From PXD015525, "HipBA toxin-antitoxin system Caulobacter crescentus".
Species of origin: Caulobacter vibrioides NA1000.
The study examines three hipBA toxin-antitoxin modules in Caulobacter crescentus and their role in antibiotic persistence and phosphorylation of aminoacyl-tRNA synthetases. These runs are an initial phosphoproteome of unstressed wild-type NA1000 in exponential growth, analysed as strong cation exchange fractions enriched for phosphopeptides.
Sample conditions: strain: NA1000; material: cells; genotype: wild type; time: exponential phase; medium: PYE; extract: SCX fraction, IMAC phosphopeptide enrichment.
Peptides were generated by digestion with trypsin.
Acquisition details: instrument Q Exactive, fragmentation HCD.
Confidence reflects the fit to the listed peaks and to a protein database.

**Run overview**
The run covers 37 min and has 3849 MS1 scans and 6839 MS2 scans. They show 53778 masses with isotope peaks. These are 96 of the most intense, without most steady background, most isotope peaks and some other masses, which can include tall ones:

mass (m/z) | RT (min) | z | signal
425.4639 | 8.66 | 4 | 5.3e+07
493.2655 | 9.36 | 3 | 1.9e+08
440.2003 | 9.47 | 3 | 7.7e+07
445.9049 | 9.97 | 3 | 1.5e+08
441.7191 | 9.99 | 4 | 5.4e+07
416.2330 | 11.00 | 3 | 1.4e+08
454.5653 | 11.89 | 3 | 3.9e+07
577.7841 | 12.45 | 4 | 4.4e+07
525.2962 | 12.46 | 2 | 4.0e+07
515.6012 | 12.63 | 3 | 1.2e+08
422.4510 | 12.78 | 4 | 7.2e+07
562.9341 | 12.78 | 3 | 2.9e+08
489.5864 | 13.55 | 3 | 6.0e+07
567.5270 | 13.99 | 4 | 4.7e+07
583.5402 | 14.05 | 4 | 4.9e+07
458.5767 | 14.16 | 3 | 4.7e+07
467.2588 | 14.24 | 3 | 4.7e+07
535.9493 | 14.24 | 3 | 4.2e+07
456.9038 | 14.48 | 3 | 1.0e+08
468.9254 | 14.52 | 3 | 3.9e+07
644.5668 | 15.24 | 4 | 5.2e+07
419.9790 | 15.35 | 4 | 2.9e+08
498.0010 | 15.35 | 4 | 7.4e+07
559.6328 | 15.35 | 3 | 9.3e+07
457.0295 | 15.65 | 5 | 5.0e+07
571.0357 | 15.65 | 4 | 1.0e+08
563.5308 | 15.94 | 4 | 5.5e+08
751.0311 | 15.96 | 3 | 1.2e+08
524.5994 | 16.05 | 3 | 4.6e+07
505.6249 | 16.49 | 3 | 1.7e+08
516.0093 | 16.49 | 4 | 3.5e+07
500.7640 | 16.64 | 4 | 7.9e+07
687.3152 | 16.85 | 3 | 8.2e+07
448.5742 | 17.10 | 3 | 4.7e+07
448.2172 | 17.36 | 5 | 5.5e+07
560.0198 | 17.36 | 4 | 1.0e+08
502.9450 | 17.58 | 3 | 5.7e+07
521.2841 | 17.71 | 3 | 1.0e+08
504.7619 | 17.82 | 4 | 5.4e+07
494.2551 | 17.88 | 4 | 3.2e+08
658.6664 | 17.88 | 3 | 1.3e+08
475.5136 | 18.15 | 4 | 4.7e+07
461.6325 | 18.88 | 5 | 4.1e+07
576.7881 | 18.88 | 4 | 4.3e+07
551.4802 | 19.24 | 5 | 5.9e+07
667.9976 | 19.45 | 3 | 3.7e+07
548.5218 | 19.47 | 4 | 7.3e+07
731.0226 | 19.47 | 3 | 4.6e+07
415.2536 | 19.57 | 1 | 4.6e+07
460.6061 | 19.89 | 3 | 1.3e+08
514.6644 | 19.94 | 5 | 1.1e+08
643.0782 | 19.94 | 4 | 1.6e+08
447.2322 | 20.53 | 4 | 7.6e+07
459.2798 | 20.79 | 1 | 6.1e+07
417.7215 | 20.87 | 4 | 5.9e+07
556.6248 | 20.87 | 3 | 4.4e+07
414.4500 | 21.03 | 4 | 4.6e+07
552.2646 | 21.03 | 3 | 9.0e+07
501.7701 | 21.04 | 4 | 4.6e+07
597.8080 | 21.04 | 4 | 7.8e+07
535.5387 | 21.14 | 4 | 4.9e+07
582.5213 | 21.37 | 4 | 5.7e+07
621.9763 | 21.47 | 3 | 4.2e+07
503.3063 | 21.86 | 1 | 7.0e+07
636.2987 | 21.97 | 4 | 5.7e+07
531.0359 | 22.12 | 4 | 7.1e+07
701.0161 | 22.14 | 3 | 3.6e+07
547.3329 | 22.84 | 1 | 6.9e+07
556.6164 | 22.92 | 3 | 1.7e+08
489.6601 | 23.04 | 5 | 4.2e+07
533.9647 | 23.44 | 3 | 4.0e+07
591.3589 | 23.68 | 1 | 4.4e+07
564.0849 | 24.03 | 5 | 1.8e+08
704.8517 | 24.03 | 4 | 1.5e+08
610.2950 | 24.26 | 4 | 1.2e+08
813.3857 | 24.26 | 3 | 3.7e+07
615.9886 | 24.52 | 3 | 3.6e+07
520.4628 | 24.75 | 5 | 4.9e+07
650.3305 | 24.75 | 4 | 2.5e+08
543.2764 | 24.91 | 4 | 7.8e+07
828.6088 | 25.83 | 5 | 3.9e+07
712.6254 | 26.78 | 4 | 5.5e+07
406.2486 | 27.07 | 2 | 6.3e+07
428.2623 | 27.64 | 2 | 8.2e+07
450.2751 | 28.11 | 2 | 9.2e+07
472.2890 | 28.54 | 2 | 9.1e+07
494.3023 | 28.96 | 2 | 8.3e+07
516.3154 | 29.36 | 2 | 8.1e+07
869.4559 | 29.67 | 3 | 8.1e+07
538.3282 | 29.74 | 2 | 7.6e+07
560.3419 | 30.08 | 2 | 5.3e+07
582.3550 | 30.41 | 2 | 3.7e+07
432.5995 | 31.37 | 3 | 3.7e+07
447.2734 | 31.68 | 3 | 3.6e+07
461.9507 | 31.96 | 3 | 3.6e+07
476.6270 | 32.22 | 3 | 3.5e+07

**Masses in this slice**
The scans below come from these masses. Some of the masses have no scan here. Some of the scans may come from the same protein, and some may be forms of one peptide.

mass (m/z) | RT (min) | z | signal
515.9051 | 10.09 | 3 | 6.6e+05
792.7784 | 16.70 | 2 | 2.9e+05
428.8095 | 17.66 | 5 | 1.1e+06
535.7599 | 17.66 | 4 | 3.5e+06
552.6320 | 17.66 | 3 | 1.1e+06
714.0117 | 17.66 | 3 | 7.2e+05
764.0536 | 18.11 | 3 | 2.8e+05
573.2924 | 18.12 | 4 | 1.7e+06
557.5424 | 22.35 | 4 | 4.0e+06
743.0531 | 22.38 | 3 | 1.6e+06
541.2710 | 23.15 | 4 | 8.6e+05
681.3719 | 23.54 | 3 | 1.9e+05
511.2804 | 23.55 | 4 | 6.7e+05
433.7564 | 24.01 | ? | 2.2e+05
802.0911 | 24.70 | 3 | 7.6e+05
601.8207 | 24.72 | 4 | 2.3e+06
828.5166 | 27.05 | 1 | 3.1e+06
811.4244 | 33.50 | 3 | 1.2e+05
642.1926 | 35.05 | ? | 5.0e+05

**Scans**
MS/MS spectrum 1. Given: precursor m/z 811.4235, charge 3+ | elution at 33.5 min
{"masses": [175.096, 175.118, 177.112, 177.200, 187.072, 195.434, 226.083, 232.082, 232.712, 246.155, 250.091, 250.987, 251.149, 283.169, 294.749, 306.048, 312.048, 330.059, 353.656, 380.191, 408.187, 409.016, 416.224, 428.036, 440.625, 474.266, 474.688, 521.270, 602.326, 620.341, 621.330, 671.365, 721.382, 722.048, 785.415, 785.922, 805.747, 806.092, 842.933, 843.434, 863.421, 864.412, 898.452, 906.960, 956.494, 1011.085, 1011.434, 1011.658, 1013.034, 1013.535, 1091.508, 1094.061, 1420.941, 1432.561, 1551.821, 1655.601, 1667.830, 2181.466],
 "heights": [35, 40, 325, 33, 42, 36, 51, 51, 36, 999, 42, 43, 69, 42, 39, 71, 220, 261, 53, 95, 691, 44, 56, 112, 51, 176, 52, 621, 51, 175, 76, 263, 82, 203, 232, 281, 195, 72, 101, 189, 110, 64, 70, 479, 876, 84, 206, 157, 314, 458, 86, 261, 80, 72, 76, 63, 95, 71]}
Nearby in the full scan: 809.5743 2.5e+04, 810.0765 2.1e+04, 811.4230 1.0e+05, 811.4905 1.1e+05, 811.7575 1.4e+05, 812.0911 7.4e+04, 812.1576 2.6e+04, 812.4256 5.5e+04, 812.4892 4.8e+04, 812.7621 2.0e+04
Top hit: (+27.99)-IEHLVQDVEGLRVQAQDIDAR 40% or something unlisted 60%
Protein: Intermediate filament-like cell shape determinant creS (creS, A0A0H3CD98), if the peptide is right
Assigned peaks: [(175.118, "y1"), (187.072, "internal EG"), (246.155, "y2"), (251.149, "internal HL"), (380.191, "a3"), (408.187, "b3"), (474.266, "y4"), (521.270, "b4"), (602.326, "b5-H2O"), (620.341, "b5"), (671.365, "y12++"), (721.382, "y19+++"), (785.415, "y14++"), (785.922, "y14++ iso1"), (805.747, "precursor-NH3+++"), (842.933, "y15++"), (843.434, "y15++ iso1"), (863.421, "b7"), (906.960, "y16++"), (956.494, "y17++"), (1013.034, "y18++"), (1013.535, "y18++ iso1"), (1094.061, "b19++"), (1551.821, "y14-H2O"), (1667.830, "y15-NH3")]

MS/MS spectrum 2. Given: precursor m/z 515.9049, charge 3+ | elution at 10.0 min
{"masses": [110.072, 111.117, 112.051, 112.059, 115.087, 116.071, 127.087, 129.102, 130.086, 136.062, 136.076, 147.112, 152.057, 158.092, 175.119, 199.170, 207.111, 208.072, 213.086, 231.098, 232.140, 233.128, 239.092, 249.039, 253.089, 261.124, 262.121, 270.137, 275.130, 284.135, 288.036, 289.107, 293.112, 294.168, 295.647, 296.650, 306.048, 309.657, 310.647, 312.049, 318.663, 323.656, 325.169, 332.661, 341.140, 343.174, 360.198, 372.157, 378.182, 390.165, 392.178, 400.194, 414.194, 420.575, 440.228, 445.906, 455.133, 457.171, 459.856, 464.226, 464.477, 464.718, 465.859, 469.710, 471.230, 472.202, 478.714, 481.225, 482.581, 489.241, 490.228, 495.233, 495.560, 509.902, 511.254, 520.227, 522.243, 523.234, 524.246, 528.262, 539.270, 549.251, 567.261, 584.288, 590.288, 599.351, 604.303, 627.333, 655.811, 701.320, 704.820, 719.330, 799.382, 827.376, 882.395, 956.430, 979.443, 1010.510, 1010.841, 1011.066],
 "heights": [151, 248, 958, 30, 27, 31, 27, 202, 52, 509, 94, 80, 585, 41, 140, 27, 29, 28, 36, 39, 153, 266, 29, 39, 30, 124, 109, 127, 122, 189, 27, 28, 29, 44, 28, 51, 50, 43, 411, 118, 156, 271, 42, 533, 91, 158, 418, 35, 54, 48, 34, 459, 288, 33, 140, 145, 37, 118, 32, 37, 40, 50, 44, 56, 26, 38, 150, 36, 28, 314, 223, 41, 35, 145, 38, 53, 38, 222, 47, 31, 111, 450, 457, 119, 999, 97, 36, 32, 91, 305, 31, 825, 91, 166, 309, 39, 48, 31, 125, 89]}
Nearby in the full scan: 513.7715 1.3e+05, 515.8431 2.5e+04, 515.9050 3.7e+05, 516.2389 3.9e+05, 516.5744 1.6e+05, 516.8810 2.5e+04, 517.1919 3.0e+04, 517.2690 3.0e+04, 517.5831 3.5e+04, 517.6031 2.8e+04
Top hit: HRDGTPYETEQGR 99%
Protein: Cupin type-2 domain-containing protein (CCNA_00276, A0A0H3C6E8)
Assigned peaks: [(110.072, "H immonium"), (136.076, "Y immonium"), (158.092, "y1-NH3"), (175.119, "y1"), (213.086, "internal ET-H2O"), (231.098, "internal ET"), (232.140, "y2"), (233.128, "internal PY-CO"), (261.124, "internal PY"), (275.130, "b5-H2O++"), (284.135, "b5++"), (293.112, "internal YE"), (294.168, "b2"), (295.647, "y5++"), (323.656, "b6-H2O++"), (332.661, "b6++"), (343.174, "y3-NH3"), (360.198, "y3"), (372.157, "internal PYE-H2O"), (390.165, "internal PYE"), (414.194, "b7++"), (469.710, "b8-H2O++"), (471.230, "y4-H2O"), (478.714, "b8++"), (481.225, "y8-H2O++"), (489.241, "y4"), (490.228, "y8++"), (509.902, "precursor-H2O+++"), (539.270, "a5"), (549.251, "b5-H2O"), (567.261, "b5"), (590.288, "y5"), (701.320, "y6-H2O"), (704.820, "y12++"), (719.330, "y6"), (799.382, "a7"), (827.376, "b7"), (882.395, "y7"), (979.443, "y8")]

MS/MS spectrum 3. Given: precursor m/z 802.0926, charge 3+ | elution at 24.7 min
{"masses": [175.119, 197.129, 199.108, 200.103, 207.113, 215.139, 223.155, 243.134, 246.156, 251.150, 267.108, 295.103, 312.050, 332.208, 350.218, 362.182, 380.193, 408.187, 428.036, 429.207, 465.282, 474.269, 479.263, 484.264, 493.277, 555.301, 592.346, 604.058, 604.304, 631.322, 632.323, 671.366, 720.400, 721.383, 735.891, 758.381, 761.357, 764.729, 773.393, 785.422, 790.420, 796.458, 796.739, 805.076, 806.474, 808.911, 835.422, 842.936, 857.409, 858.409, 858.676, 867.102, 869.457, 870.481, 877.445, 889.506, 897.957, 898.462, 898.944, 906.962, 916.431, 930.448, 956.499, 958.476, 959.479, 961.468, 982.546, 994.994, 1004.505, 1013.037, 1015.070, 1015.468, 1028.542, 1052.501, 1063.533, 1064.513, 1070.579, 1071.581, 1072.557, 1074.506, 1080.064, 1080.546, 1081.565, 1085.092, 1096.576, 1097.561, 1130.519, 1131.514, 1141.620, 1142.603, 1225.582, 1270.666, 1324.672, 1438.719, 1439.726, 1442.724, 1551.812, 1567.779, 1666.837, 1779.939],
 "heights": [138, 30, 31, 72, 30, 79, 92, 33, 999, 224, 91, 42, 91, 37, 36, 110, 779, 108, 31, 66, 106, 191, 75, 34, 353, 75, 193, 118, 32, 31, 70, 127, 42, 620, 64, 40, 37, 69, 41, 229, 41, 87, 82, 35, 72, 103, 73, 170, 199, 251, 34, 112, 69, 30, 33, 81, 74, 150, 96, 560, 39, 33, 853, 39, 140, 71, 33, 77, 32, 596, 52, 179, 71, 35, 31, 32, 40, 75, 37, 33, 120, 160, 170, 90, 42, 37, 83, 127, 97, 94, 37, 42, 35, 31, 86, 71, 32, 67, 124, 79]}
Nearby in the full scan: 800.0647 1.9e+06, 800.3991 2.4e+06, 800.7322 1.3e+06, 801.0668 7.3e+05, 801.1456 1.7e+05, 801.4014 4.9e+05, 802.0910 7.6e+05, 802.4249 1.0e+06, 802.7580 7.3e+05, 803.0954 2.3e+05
Top hit: IEHLVQDVEGLRVQAQDIDAR 98%
Protein: Intermediate filament-like cell shape determinant creS (creS, A0A0H3CD98)
Assigned peaks: [(175.119, "y1"), (200.103, "internal QA"), (215.139, "a2"), (223.155, "internal HL-CO"), (243.134, "b2"), (246.156, "y2"), (251.150, "internal HL"), (267.108, "internal EH"), (350.218, "internal HLV"), (362.182, "b3-H2O"), (380.193, "b3"), (465.282, "a4"), (474.269, "y4"), (479.263, "internal EHLV"), (493.277, "b4"), (592.346, "b5"), (671.366, "y12++"), (720.400, "b6"), (721.383, "y19+++"), (735.891, "y13++"), (785.422, "y14++"), (835.422, "b7"), (842.936, "y15++"), (897.957, "y16-H2O++"), (898.462, "y16-H2O++ iso1"), (906.962, "y16++"), (956.499, "y17++"), (1013.037, "y18++"), (1063.533, "b9"), (1072.557, "y19-H2O++"), (1080.064, "b19++"), (1081.565, "y19++"), (1551.812, "y14-H2O"), (1666.837, "y15-H2O")]

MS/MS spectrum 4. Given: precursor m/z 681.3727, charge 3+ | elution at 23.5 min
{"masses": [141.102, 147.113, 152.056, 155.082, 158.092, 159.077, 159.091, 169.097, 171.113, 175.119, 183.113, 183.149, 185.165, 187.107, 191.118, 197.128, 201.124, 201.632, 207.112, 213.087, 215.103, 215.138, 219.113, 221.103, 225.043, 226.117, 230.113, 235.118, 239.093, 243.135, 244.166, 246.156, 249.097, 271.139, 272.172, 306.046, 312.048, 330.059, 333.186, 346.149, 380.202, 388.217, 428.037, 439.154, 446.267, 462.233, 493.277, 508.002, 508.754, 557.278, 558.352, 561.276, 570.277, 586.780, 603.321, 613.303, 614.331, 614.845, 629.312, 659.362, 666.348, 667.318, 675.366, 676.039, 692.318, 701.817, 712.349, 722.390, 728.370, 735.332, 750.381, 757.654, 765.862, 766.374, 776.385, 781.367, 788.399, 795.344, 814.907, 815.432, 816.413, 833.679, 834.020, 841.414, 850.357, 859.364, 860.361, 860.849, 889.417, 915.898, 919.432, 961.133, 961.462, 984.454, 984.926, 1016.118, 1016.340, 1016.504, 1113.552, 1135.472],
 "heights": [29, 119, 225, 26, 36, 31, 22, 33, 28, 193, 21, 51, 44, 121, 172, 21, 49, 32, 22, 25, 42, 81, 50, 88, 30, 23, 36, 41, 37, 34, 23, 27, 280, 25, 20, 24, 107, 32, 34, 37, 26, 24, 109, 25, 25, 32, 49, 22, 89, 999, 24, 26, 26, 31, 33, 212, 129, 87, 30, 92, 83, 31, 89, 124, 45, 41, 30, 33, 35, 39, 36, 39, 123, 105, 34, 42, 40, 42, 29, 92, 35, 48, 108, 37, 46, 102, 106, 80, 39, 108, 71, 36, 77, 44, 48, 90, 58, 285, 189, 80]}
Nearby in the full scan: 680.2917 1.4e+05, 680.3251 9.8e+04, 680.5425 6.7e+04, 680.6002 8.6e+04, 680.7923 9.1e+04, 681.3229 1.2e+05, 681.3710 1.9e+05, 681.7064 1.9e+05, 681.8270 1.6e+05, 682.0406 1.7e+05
Top hit: LSRIETDLEAQLAAERAR 90%
Protein: Intermediate filament-like cell shape determinant creS (creS, A0A0H3CD98)
Assigned peaks: [(158.092, "y1-NH3"), (175.119, "y1"), (183.113, "b2-H2O"), (201.124, "b2"), (201.632, "y3++"), (246.156, "y2"), (493.277, "y9++"), (675.366, "precursor-H2O+++"), (722.390, "y13++"), (815.432, "b7")]

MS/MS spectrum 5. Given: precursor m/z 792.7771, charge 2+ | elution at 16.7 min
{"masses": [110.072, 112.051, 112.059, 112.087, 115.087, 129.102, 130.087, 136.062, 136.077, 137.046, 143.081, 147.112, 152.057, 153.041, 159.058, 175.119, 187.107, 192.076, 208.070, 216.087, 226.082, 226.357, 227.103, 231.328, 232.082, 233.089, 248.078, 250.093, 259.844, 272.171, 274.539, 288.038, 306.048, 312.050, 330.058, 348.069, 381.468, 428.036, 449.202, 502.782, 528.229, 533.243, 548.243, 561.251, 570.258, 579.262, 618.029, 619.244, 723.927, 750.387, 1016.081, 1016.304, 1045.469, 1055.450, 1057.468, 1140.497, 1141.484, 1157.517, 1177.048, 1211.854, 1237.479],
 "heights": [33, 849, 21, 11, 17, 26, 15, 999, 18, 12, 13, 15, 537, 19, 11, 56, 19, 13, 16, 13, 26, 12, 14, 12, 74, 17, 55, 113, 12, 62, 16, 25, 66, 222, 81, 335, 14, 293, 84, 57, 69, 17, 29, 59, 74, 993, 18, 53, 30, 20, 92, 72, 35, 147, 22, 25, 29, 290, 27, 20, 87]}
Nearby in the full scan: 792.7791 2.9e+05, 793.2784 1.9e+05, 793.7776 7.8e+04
Top hit: no confident match

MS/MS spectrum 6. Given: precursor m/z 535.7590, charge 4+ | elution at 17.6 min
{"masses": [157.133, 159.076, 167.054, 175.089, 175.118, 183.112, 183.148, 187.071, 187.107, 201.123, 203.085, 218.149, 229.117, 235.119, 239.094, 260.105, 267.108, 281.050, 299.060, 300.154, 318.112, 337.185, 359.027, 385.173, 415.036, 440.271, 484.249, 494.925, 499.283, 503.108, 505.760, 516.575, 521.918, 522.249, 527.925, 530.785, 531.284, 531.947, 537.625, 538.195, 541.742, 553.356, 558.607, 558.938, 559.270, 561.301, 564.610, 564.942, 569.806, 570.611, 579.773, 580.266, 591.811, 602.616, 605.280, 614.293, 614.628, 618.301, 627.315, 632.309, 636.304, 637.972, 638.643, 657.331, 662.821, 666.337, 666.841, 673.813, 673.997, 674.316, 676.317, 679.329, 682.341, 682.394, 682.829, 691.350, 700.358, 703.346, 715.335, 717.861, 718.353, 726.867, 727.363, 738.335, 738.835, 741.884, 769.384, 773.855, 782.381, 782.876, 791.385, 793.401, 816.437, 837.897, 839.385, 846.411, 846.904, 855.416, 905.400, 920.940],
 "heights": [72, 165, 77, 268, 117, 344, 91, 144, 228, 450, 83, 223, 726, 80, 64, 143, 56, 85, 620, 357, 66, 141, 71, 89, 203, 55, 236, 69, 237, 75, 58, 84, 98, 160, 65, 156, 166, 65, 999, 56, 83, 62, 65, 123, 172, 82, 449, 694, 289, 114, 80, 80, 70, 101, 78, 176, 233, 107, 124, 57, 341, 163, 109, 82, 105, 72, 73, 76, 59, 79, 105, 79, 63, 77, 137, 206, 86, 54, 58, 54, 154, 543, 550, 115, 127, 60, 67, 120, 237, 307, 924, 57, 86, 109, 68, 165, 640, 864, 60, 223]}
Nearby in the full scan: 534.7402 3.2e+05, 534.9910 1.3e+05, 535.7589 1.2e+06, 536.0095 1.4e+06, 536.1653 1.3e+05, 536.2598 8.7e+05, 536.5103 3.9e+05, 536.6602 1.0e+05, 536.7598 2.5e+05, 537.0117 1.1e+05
Top hit: LDAMQEAQDQVRRDHEAK 99%
Protein: Intermediate filament-like cell shape determinant creS (creS, A0A0H3CD98)
Assigned peaks: [(159.076, "internal DA-CO"), (175.089, "internal AM-CO"), (187.071, "internal DA"), (201.123, "a2"), (203.085, "internal AM"), (218.149, "y2"), (229.117, "b2"), (260.105, "internal MQ"), (267.108, "internal HE"), (300.154, "b3"), (318.112, "internal DAM"), (484.249, "y4"), (527.925, "y13+++"), (569.806, "y9++"), (570.611, "y14+++"), (614.293, "y15+++"), (614.628, "y15+++ iso1"), (627.315, "y10++"), (637.972, "y16+++"), (676.317, "y17+++"), (682.341, "y11-H2O++"), (682.829, "y11-NH3++"), (691.350, "y11++"), (717.861, "y12-H2O++"), (718.353, "y12-NH3++"), (726.867, "y12++"), (727.363, "y12++ iso1"), (782.381, "y13-H2O++"), (782.876, "y13-NH3++"), (791.385, "y13++"), (846.411, "y14-H2O++"), (846.904, "y14-NH3++"), (855.416, "y14++"), (920.940, "y15++")]

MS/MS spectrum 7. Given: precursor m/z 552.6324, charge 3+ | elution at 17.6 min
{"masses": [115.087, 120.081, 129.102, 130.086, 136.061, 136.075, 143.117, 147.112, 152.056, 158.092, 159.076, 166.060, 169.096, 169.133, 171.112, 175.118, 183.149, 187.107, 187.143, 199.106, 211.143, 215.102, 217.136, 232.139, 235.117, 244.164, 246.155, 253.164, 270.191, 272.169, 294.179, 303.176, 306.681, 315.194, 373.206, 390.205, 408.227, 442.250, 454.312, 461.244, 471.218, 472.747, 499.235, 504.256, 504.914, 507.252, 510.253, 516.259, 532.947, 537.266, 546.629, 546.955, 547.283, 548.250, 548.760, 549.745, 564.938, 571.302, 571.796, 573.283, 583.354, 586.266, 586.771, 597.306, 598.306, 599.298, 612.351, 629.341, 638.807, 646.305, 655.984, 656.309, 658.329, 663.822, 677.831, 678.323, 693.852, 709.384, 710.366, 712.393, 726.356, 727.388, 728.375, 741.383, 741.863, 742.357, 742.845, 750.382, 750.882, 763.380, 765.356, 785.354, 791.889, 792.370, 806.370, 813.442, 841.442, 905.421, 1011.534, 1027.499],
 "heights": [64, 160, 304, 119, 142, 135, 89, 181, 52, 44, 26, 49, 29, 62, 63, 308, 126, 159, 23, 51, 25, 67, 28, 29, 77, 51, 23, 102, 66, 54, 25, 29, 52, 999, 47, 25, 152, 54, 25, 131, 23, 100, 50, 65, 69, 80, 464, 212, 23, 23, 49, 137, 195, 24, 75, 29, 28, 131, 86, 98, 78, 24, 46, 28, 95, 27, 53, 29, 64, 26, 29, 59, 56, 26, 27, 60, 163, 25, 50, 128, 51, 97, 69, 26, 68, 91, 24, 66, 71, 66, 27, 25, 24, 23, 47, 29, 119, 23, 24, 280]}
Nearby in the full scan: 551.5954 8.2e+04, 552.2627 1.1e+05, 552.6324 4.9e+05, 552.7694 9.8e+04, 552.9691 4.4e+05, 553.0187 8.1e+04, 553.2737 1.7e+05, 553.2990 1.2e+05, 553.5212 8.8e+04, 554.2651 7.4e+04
Top hit: IRALEEEADGLRQR 99%
Protein: Intermediate filament-like cell shape determinant creS (creS, A0A0H3CD98)
Assigned peaks: [(158.092, "y1-NH3"), (175.118, "y1"), (253.164, "b2-NH3"), (270.191, "b2"), (303.176, "y2"), (306.681, "y5-NH3++"), (315.194, "y5++"), (408.227, "y7++"), (442.250, "y3-NH3"), (454.312, "b4"), (472.747, "y8++"), (537.266, "y9++"), (546.629, "precursor-H2O+++"), (546.955, "precursor-NH3+++"), (583.354, "b5"), (599.298, "b11++"), (612.351, "y5-NH3"), (658.329, "y11++"), (693.852, "y12++"), (712.393, "b6"), (727.388, "y6-NH3"), (741.383, "b13++"), (763.380, "y13-NH3++"), (813.442, "a7"), (841.442, "b7"), (1027.499, "b9")]

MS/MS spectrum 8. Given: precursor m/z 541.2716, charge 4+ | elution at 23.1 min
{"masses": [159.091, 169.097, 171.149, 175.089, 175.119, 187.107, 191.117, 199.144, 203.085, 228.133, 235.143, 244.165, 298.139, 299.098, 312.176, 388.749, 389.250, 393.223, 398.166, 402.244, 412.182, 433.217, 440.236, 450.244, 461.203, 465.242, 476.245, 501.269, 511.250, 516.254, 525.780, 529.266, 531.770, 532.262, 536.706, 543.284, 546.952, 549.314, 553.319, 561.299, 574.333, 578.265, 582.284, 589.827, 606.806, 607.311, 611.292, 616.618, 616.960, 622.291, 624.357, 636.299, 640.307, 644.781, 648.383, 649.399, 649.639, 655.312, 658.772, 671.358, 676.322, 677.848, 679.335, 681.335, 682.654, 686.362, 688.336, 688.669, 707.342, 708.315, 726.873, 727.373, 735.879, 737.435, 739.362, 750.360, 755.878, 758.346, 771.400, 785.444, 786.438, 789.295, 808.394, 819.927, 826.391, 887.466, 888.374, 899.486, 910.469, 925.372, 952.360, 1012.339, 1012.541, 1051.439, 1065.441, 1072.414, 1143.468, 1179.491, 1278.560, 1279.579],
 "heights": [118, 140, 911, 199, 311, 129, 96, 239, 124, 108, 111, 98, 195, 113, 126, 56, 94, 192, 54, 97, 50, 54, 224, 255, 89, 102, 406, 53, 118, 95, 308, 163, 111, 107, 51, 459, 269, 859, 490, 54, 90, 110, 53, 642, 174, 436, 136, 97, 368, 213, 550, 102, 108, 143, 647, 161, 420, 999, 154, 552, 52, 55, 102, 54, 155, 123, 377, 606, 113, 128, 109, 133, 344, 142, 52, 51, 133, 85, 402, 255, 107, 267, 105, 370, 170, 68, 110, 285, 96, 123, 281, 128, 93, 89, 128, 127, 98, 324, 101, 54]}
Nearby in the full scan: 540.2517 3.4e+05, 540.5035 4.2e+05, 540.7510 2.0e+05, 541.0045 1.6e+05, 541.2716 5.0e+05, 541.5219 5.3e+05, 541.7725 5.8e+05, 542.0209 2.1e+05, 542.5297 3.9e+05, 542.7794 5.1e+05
Top hit: VVDSERDGEYINHVFQRV 90%
Protein: Methyltransferase (CCNA_01748, A0A0H3C8W5)
Assigned peaks: [(171.149, "a2"), (199.144, "b2"), (393.223, "y6++"), (402.244, "y3"), (450.244, "y7++"), (549.314, "y4"), (648.383, "y5"), (655.312, "y16+++"), (688.336, "y17+++"), (688.669, "y17+++ iso1"), (785.444, "y6"), (808.394, "y13-NH3++"), (899.486, "y7")]

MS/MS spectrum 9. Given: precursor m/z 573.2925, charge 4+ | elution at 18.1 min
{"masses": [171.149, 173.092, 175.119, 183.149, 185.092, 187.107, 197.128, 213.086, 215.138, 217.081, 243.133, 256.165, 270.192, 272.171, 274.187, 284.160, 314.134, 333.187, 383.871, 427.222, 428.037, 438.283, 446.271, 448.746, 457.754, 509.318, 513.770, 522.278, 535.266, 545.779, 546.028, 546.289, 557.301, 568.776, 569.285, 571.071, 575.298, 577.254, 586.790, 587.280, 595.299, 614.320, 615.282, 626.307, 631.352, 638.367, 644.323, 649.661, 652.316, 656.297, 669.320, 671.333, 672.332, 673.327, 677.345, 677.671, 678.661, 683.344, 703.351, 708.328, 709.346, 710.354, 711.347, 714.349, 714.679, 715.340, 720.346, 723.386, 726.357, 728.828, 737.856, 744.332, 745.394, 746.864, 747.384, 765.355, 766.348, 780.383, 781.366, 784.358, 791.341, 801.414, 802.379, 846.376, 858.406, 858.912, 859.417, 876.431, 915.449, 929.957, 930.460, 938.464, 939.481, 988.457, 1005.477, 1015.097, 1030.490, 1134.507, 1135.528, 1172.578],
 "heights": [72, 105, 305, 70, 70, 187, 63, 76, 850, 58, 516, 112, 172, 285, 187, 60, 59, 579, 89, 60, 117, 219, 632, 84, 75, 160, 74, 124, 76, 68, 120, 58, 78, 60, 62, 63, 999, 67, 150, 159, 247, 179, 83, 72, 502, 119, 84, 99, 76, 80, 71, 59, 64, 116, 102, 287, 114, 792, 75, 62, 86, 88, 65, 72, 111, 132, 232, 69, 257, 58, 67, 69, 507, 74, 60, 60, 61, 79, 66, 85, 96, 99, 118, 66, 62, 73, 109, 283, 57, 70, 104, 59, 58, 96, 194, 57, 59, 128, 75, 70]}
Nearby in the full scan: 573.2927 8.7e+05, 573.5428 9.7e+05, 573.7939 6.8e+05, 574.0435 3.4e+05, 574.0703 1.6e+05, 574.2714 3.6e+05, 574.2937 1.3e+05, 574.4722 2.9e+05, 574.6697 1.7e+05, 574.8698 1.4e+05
Top hit: LETATGRADKLEEMNGQISAR 99%
Protein: Intermediate filament-like cell shape determinant creS (creS, A0A0H3CD98)
Assigned peaks: [(173.092, "internal TA"), (175.119, "y1"), (215.138, "a2"), (243.133, "b2"), (333.187, "y3"), (446.271, "y4"), (522.278, "b10++"), (557.301, "y5-NH3"), (614.320, "y6-NH3"), (631.352, "y6"), (649.661, "y18+++"), (683.344, "y19+++"), (726.357, "y20+++"), (745.394, "y7"), (858.912, "b16++"), (859.417, "b16++ iso1"), (876.431, "y8"), (915.449, "b9"), (929.957, "y17-NH3++"), (930.460, "y17-NH3++ iso1"), (938.464, "y17++"), (988.457, "y9-NH3"), (1005.477, "y9")]

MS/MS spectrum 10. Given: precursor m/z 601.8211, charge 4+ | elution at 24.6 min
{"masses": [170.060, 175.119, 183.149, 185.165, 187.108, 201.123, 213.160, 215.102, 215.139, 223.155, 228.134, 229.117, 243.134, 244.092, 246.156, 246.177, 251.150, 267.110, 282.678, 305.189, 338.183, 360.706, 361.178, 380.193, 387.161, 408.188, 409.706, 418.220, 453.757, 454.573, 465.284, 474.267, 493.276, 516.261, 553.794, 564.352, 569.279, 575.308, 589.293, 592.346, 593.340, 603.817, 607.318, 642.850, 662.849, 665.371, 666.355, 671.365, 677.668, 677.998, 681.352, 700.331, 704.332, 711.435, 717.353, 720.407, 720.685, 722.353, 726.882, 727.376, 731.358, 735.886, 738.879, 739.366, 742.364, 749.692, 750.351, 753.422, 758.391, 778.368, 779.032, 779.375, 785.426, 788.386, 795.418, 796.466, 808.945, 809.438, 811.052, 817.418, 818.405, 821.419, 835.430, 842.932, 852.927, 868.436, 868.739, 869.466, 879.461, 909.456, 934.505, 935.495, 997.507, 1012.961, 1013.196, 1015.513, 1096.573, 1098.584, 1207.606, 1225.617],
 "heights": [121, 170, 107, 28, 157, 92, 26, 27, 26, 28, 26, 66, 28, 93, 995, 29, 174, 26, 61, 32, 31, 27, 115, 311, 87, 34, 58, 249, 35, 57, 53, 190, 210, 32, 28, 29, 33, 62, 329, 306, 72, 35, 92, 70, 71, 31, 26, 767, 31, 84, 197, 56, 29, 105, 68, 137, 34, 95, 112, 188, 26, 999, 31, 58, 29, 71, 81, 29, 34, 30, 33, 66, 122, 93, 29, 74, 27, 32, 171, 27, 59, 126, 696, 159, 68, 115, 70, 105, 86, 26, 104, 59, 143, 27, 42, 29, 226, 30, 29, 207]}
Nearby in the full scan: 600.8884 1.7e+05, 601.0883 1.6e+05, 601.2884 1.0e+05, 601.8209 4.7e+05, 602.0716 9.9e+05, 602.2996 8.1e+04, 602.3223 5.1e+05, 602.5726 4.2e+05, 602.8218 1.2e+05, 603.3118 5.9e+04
Same neutral mass as scan 3, in a different charge state and at about the same time. The peaks in common include that scan's b7, y1, y2, y4, y12++, y13++, y14++ and y15++.
Top hit: IEHLVQDVEGLRVQAQDIDAR 99%
Protein: Intermediate filament-like cell shape determinant creS (creS, A0A0H3CD98)
Assigned peaks: [(175.119, "y1"), (185.165, "internal LV-CO"), (187.108, "internal DV-CO"), (201.123, "internal VE-CO"), (213.160, "internal LV"), (215.102, "internal DV"), (215.139, "a2"), (223.155, "internal HL-CO"), (228.134, "internal VQ"), (229.117, "internal VE"), (243.134, "b2"), (244.092, "internal QD"), (246.156, "y2"), (251.150, "internal HL"), (267.110, "internal EH"), (360.706, "b6++"), (361.178, "y3"), (380.193, "b3"), (409.706, "b7-NH3++"), (418.220, "b7++"), (465.284, "a4"), (474.267, "y4"), (493.276, "b4"), (564.352, "a5"), (589.293, "y5"), (592.346, "b5"), (642.850, "y11++"), (662.849, "y12-NH3++"), (671.365, "y12++"), (700.331, "y6-NH3"), (717.353, "y6"), (720.407, "b6"), (726.882, "y13-H2O++"), (727.376, "y13-NH3++"), (735.886, "y13++"), (785.426, "y14++"), (788.386, "y7"), (808.945, "b14++"), (817.418, "b7-H2O"), (818.405, "b7-NH3"), (835.430, "b7"), (842.932, "y15++"), (934.505, "b8"), (997.507, "y9-H2O"), (1015.513, "y9")]

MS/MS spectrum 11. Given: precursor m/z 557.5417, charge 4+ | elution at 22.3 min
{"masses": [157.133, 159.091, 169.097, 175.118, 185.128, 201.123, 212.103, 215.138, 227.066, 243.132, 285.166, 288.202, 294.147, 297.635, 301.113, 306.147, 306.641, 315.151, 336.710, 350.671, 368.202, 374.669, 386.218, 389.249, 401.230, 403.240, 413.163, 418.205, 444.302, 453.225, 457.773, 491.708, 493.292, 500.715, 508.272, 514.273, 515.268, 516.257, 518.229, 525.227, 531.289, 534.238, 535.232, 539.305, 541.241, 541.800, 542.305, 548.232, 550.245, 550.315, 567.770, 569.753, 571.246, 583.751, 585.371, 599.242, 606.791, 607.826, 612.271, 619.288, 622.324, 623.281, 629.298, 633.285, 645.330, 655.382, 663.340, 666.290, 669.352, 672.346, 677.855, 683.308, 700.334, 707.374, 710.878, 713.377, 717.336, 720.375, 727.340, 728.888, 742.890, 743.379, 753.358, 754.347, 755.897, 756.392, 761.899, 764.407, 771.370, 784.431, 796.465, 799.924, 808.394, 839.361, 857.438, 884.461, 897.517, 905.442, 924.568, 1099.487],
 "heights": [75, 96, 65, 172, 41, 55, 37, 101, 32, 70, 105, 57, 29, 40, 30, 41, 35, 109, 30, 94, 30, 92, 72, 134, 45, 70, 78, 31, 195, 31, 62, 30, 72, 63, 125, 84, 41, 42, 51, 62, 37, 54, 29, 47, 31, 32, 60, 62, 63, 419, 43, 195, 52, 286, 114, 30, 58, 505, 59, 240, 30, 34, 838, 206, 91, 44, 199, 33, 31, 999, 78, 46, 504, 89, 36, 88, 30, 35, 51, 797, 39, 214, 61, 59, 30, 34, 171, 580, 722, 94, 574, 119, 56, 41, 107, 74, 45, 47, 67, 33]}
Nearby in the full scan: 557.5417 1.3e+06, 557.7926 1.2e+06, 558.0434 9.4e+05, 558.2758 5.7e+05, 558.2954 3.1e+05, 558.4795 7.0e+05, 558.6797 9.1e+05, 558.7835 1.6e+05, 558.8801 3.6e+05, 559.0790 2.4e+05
Top hit: RQTQDAALEDNALEIDRLR 99%
Protein: Intermediate filament-like cell shape determinant creS (creS, A0A0H3CD98)
Assigned peaks: [(157.133, "internal AL-CO"), (175.118, "y1"), (185.128, "internal AL"), (215.138, "internal LE-CO"), (243.132, "internal LE"), (285.166, "b2"), (288.202, "y2"), (301.113, "internal DNA"), (306.147, "b5-H2O++"), (306.641, "b5-NH3++"), (315.151, "b5++"), (336.710, "y5++"), (350.671, "b6++"), (368.202, "b3-H2O"), (386.218, "b3"), (401.230, "y6++"), (444.302, "y3"), (457.773, "y7++"), (493.292, "y8++"), (514.273, "b4"), (541.800, "y9-NH3++"), (542.305, "y4-NH3"), (550.315, "y9++"), (607.826, "y10++"), (612.271, "b5-NH3"), (629.298, "b5"), (655.382, "y5-NH3"), (663.340, "y11-H2O++"), (672.346, "y11++"), (683.308, "b6-NH3"), (700.334, "b6"), (720.375, "y12-NH3++"), (728.888, "y12++"), (743.379, "a7"), (753.358, "b7-H2O"), (754.347, "b7-NH3"), (755.897, "y13-NH3++"), (756.392, "y13-NH3++ iso1"), (764.407, "y13++"), (771.370, "b7"), (784.431, "y6-NH3"), (799.924, "y14++"), (857.438, "y15++"), (884.461, "b8"), (897.517, "y7-NH3")]
Apparently also in the isolation window: EHYDRGNGAVLLPYNIENR, 4+, precursor 558.28. Ions: y3 418.205, y4 531.289, y5 645.330, y6 808.394, y7 905.442, b10 1099.487

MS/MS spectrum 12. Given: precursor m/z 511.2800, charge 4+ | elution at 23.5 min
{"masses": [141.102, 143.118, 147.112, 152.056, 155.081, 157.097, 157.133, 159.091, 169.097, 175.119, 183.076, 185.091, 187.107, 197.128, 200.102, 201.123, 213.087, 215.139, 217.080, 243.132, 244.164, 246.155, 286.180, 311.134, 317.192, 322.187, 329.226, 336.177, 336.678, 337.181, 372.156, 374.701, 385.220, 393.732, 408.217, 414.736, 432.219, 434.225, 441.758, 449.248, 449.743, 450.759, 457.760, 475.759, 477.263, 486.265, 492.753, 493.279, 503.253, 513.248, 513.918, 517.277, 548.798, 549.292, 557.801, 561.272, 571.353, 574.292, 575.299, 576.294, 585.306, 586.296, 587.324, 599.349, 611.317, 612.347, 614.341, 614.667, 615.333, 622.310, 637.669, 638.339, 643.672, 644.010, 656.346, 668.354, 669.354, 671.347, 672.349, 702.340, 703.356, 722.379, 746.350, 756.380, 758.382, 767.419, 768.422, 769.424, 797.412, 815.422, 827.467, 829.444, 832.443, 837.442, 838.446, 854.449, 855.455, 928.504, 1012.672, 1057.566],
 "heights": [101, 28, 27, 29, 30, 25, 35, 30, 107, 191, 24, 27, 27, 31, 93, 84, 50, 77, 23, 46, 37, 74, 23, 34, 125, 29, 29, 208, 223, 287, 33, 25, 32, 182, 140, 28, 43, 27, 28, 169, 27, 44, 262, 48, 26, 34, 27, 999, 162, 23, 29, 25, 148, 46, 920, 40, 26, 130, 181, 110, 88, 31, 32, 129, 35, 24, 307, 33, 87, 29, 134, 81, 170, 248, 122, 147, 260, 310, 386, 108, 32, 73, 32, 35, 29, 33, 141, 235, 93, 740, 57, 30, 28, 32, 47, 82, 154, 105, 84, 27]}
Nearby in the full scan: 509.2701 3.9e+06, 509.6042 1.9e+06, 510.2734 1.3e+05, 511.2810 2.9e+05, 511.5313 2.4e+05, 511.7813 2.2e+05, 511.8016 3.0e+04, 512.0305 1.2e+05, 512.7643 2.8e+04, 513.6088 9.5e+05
The same neutral mass as scan 4, in a different charge state and at about the same time. Recurring here: scan 4's b2, b7, y1, y2, y9++ and y13++.
Top hit: LSRIETDLEAQLAAERAR 99%
Protein: Intermediate filament-like cell shape determinant creS (creS, A0A0H3CD98)
Assigned peaks: [(175.119, "y1"), (200.102, "internal AQ"), (201.123, "b2"), (215.139, "internal IE-CO"), (217.080, "internal TD"), (243.132, "internal IE"), (246.155, "y2"), (329.226, "a3"), (385.220, "y7-NH3++"), (393.732, "y7++"), (408.217, "b7++"), (449.248, "y8-NH3++"), (457.760, "y8++"), (486.265, "internal SRIE"), (493.279, "y9++"), (548.798, "y10-H2O++"), (549.292, "y10-NH3++"), (557.801, "y10++"), (571.353, "a5"), (585.306, "y5-NH3"), (599.349, "b5"), (614.341, "y11++"), (614.667, "y16+++"), (643.672, "y17+++"), (644.010, "y17+++ iso1"), (656.346, "y6-NH3"), (722.379, "y13++"), (769.424, "y7-NH3"), (797.412, "b7-H2O"), (815.422, "b7"), (928.504, "b8")]

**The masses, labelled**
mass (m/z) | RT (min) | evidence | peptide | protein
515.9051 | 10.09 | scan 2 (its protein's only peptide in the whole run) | HRDGTPYETEQGR | Cupin type-2 domain-containing protein (A0A0H3C6E8) (rests on one peptide)
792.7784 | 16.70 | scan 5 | no label | -
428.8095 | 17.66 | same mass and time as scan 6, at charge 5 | LDAMQEAQDQVRRDHEAK | creS
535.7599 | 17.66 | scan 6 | LDAMQEAQDQVRRDHEAK | creS
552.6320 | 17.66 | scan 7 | IRALEEEADGLRQR | creS
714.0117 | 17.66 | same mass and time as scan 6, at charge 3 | LDAMQEAQDQVRRDHEAK | creS
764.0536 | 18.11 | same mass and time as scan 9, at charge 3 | LETATGRADKLEEMNGQISAR | creS
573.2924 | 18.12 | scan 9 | LETATGRADKLEEMNGQISAR | creS
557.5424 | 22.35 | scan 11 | RQTQDAALEDNALEIDRLR | creS
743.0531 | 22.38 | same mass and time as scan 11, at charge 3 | RQTQDAALEDNALEIDRLR | creS
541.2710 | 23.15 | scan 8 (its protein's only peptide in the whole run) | VVDSERDGEYINHVFQRV | Methyltransferase (A0A0H3C8W5) (rests on one peptide)
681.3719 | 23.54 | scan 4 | LSRIETDLEAQLAAERAR | creS
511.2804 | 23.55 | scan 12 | LSRIETDLEAQLAAERAR | creS
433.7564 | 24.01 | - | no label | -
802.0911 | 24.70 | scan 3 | IEHLVQDVEGLRVQAQDIDAR | creS
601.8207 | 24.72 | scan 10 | IEHLVQDVEGLRVQAQDIDAR | creS
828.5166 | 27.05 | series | likely a PEG-type polymer or detergent, in a series with steps of C2H4O | -
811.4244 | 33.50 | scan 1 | (+27.99)-IEHLVQDVEGLRVQAQDIDAR (only a guess) | creS, if the peptide is right
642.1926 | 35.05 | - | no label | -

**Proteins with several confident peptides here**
- Scans 3, 4, 6, 7, 9, 10, 11 and 12: 6 peptides of Intermediate filament-like cell shape determinant creS (creS, A0A0H3CD98). These scans cover residues 129-147, 171-191, 230-247, 287-307, 336-349 and 392-409 of its 457 residues. Scan 1 may belong here too.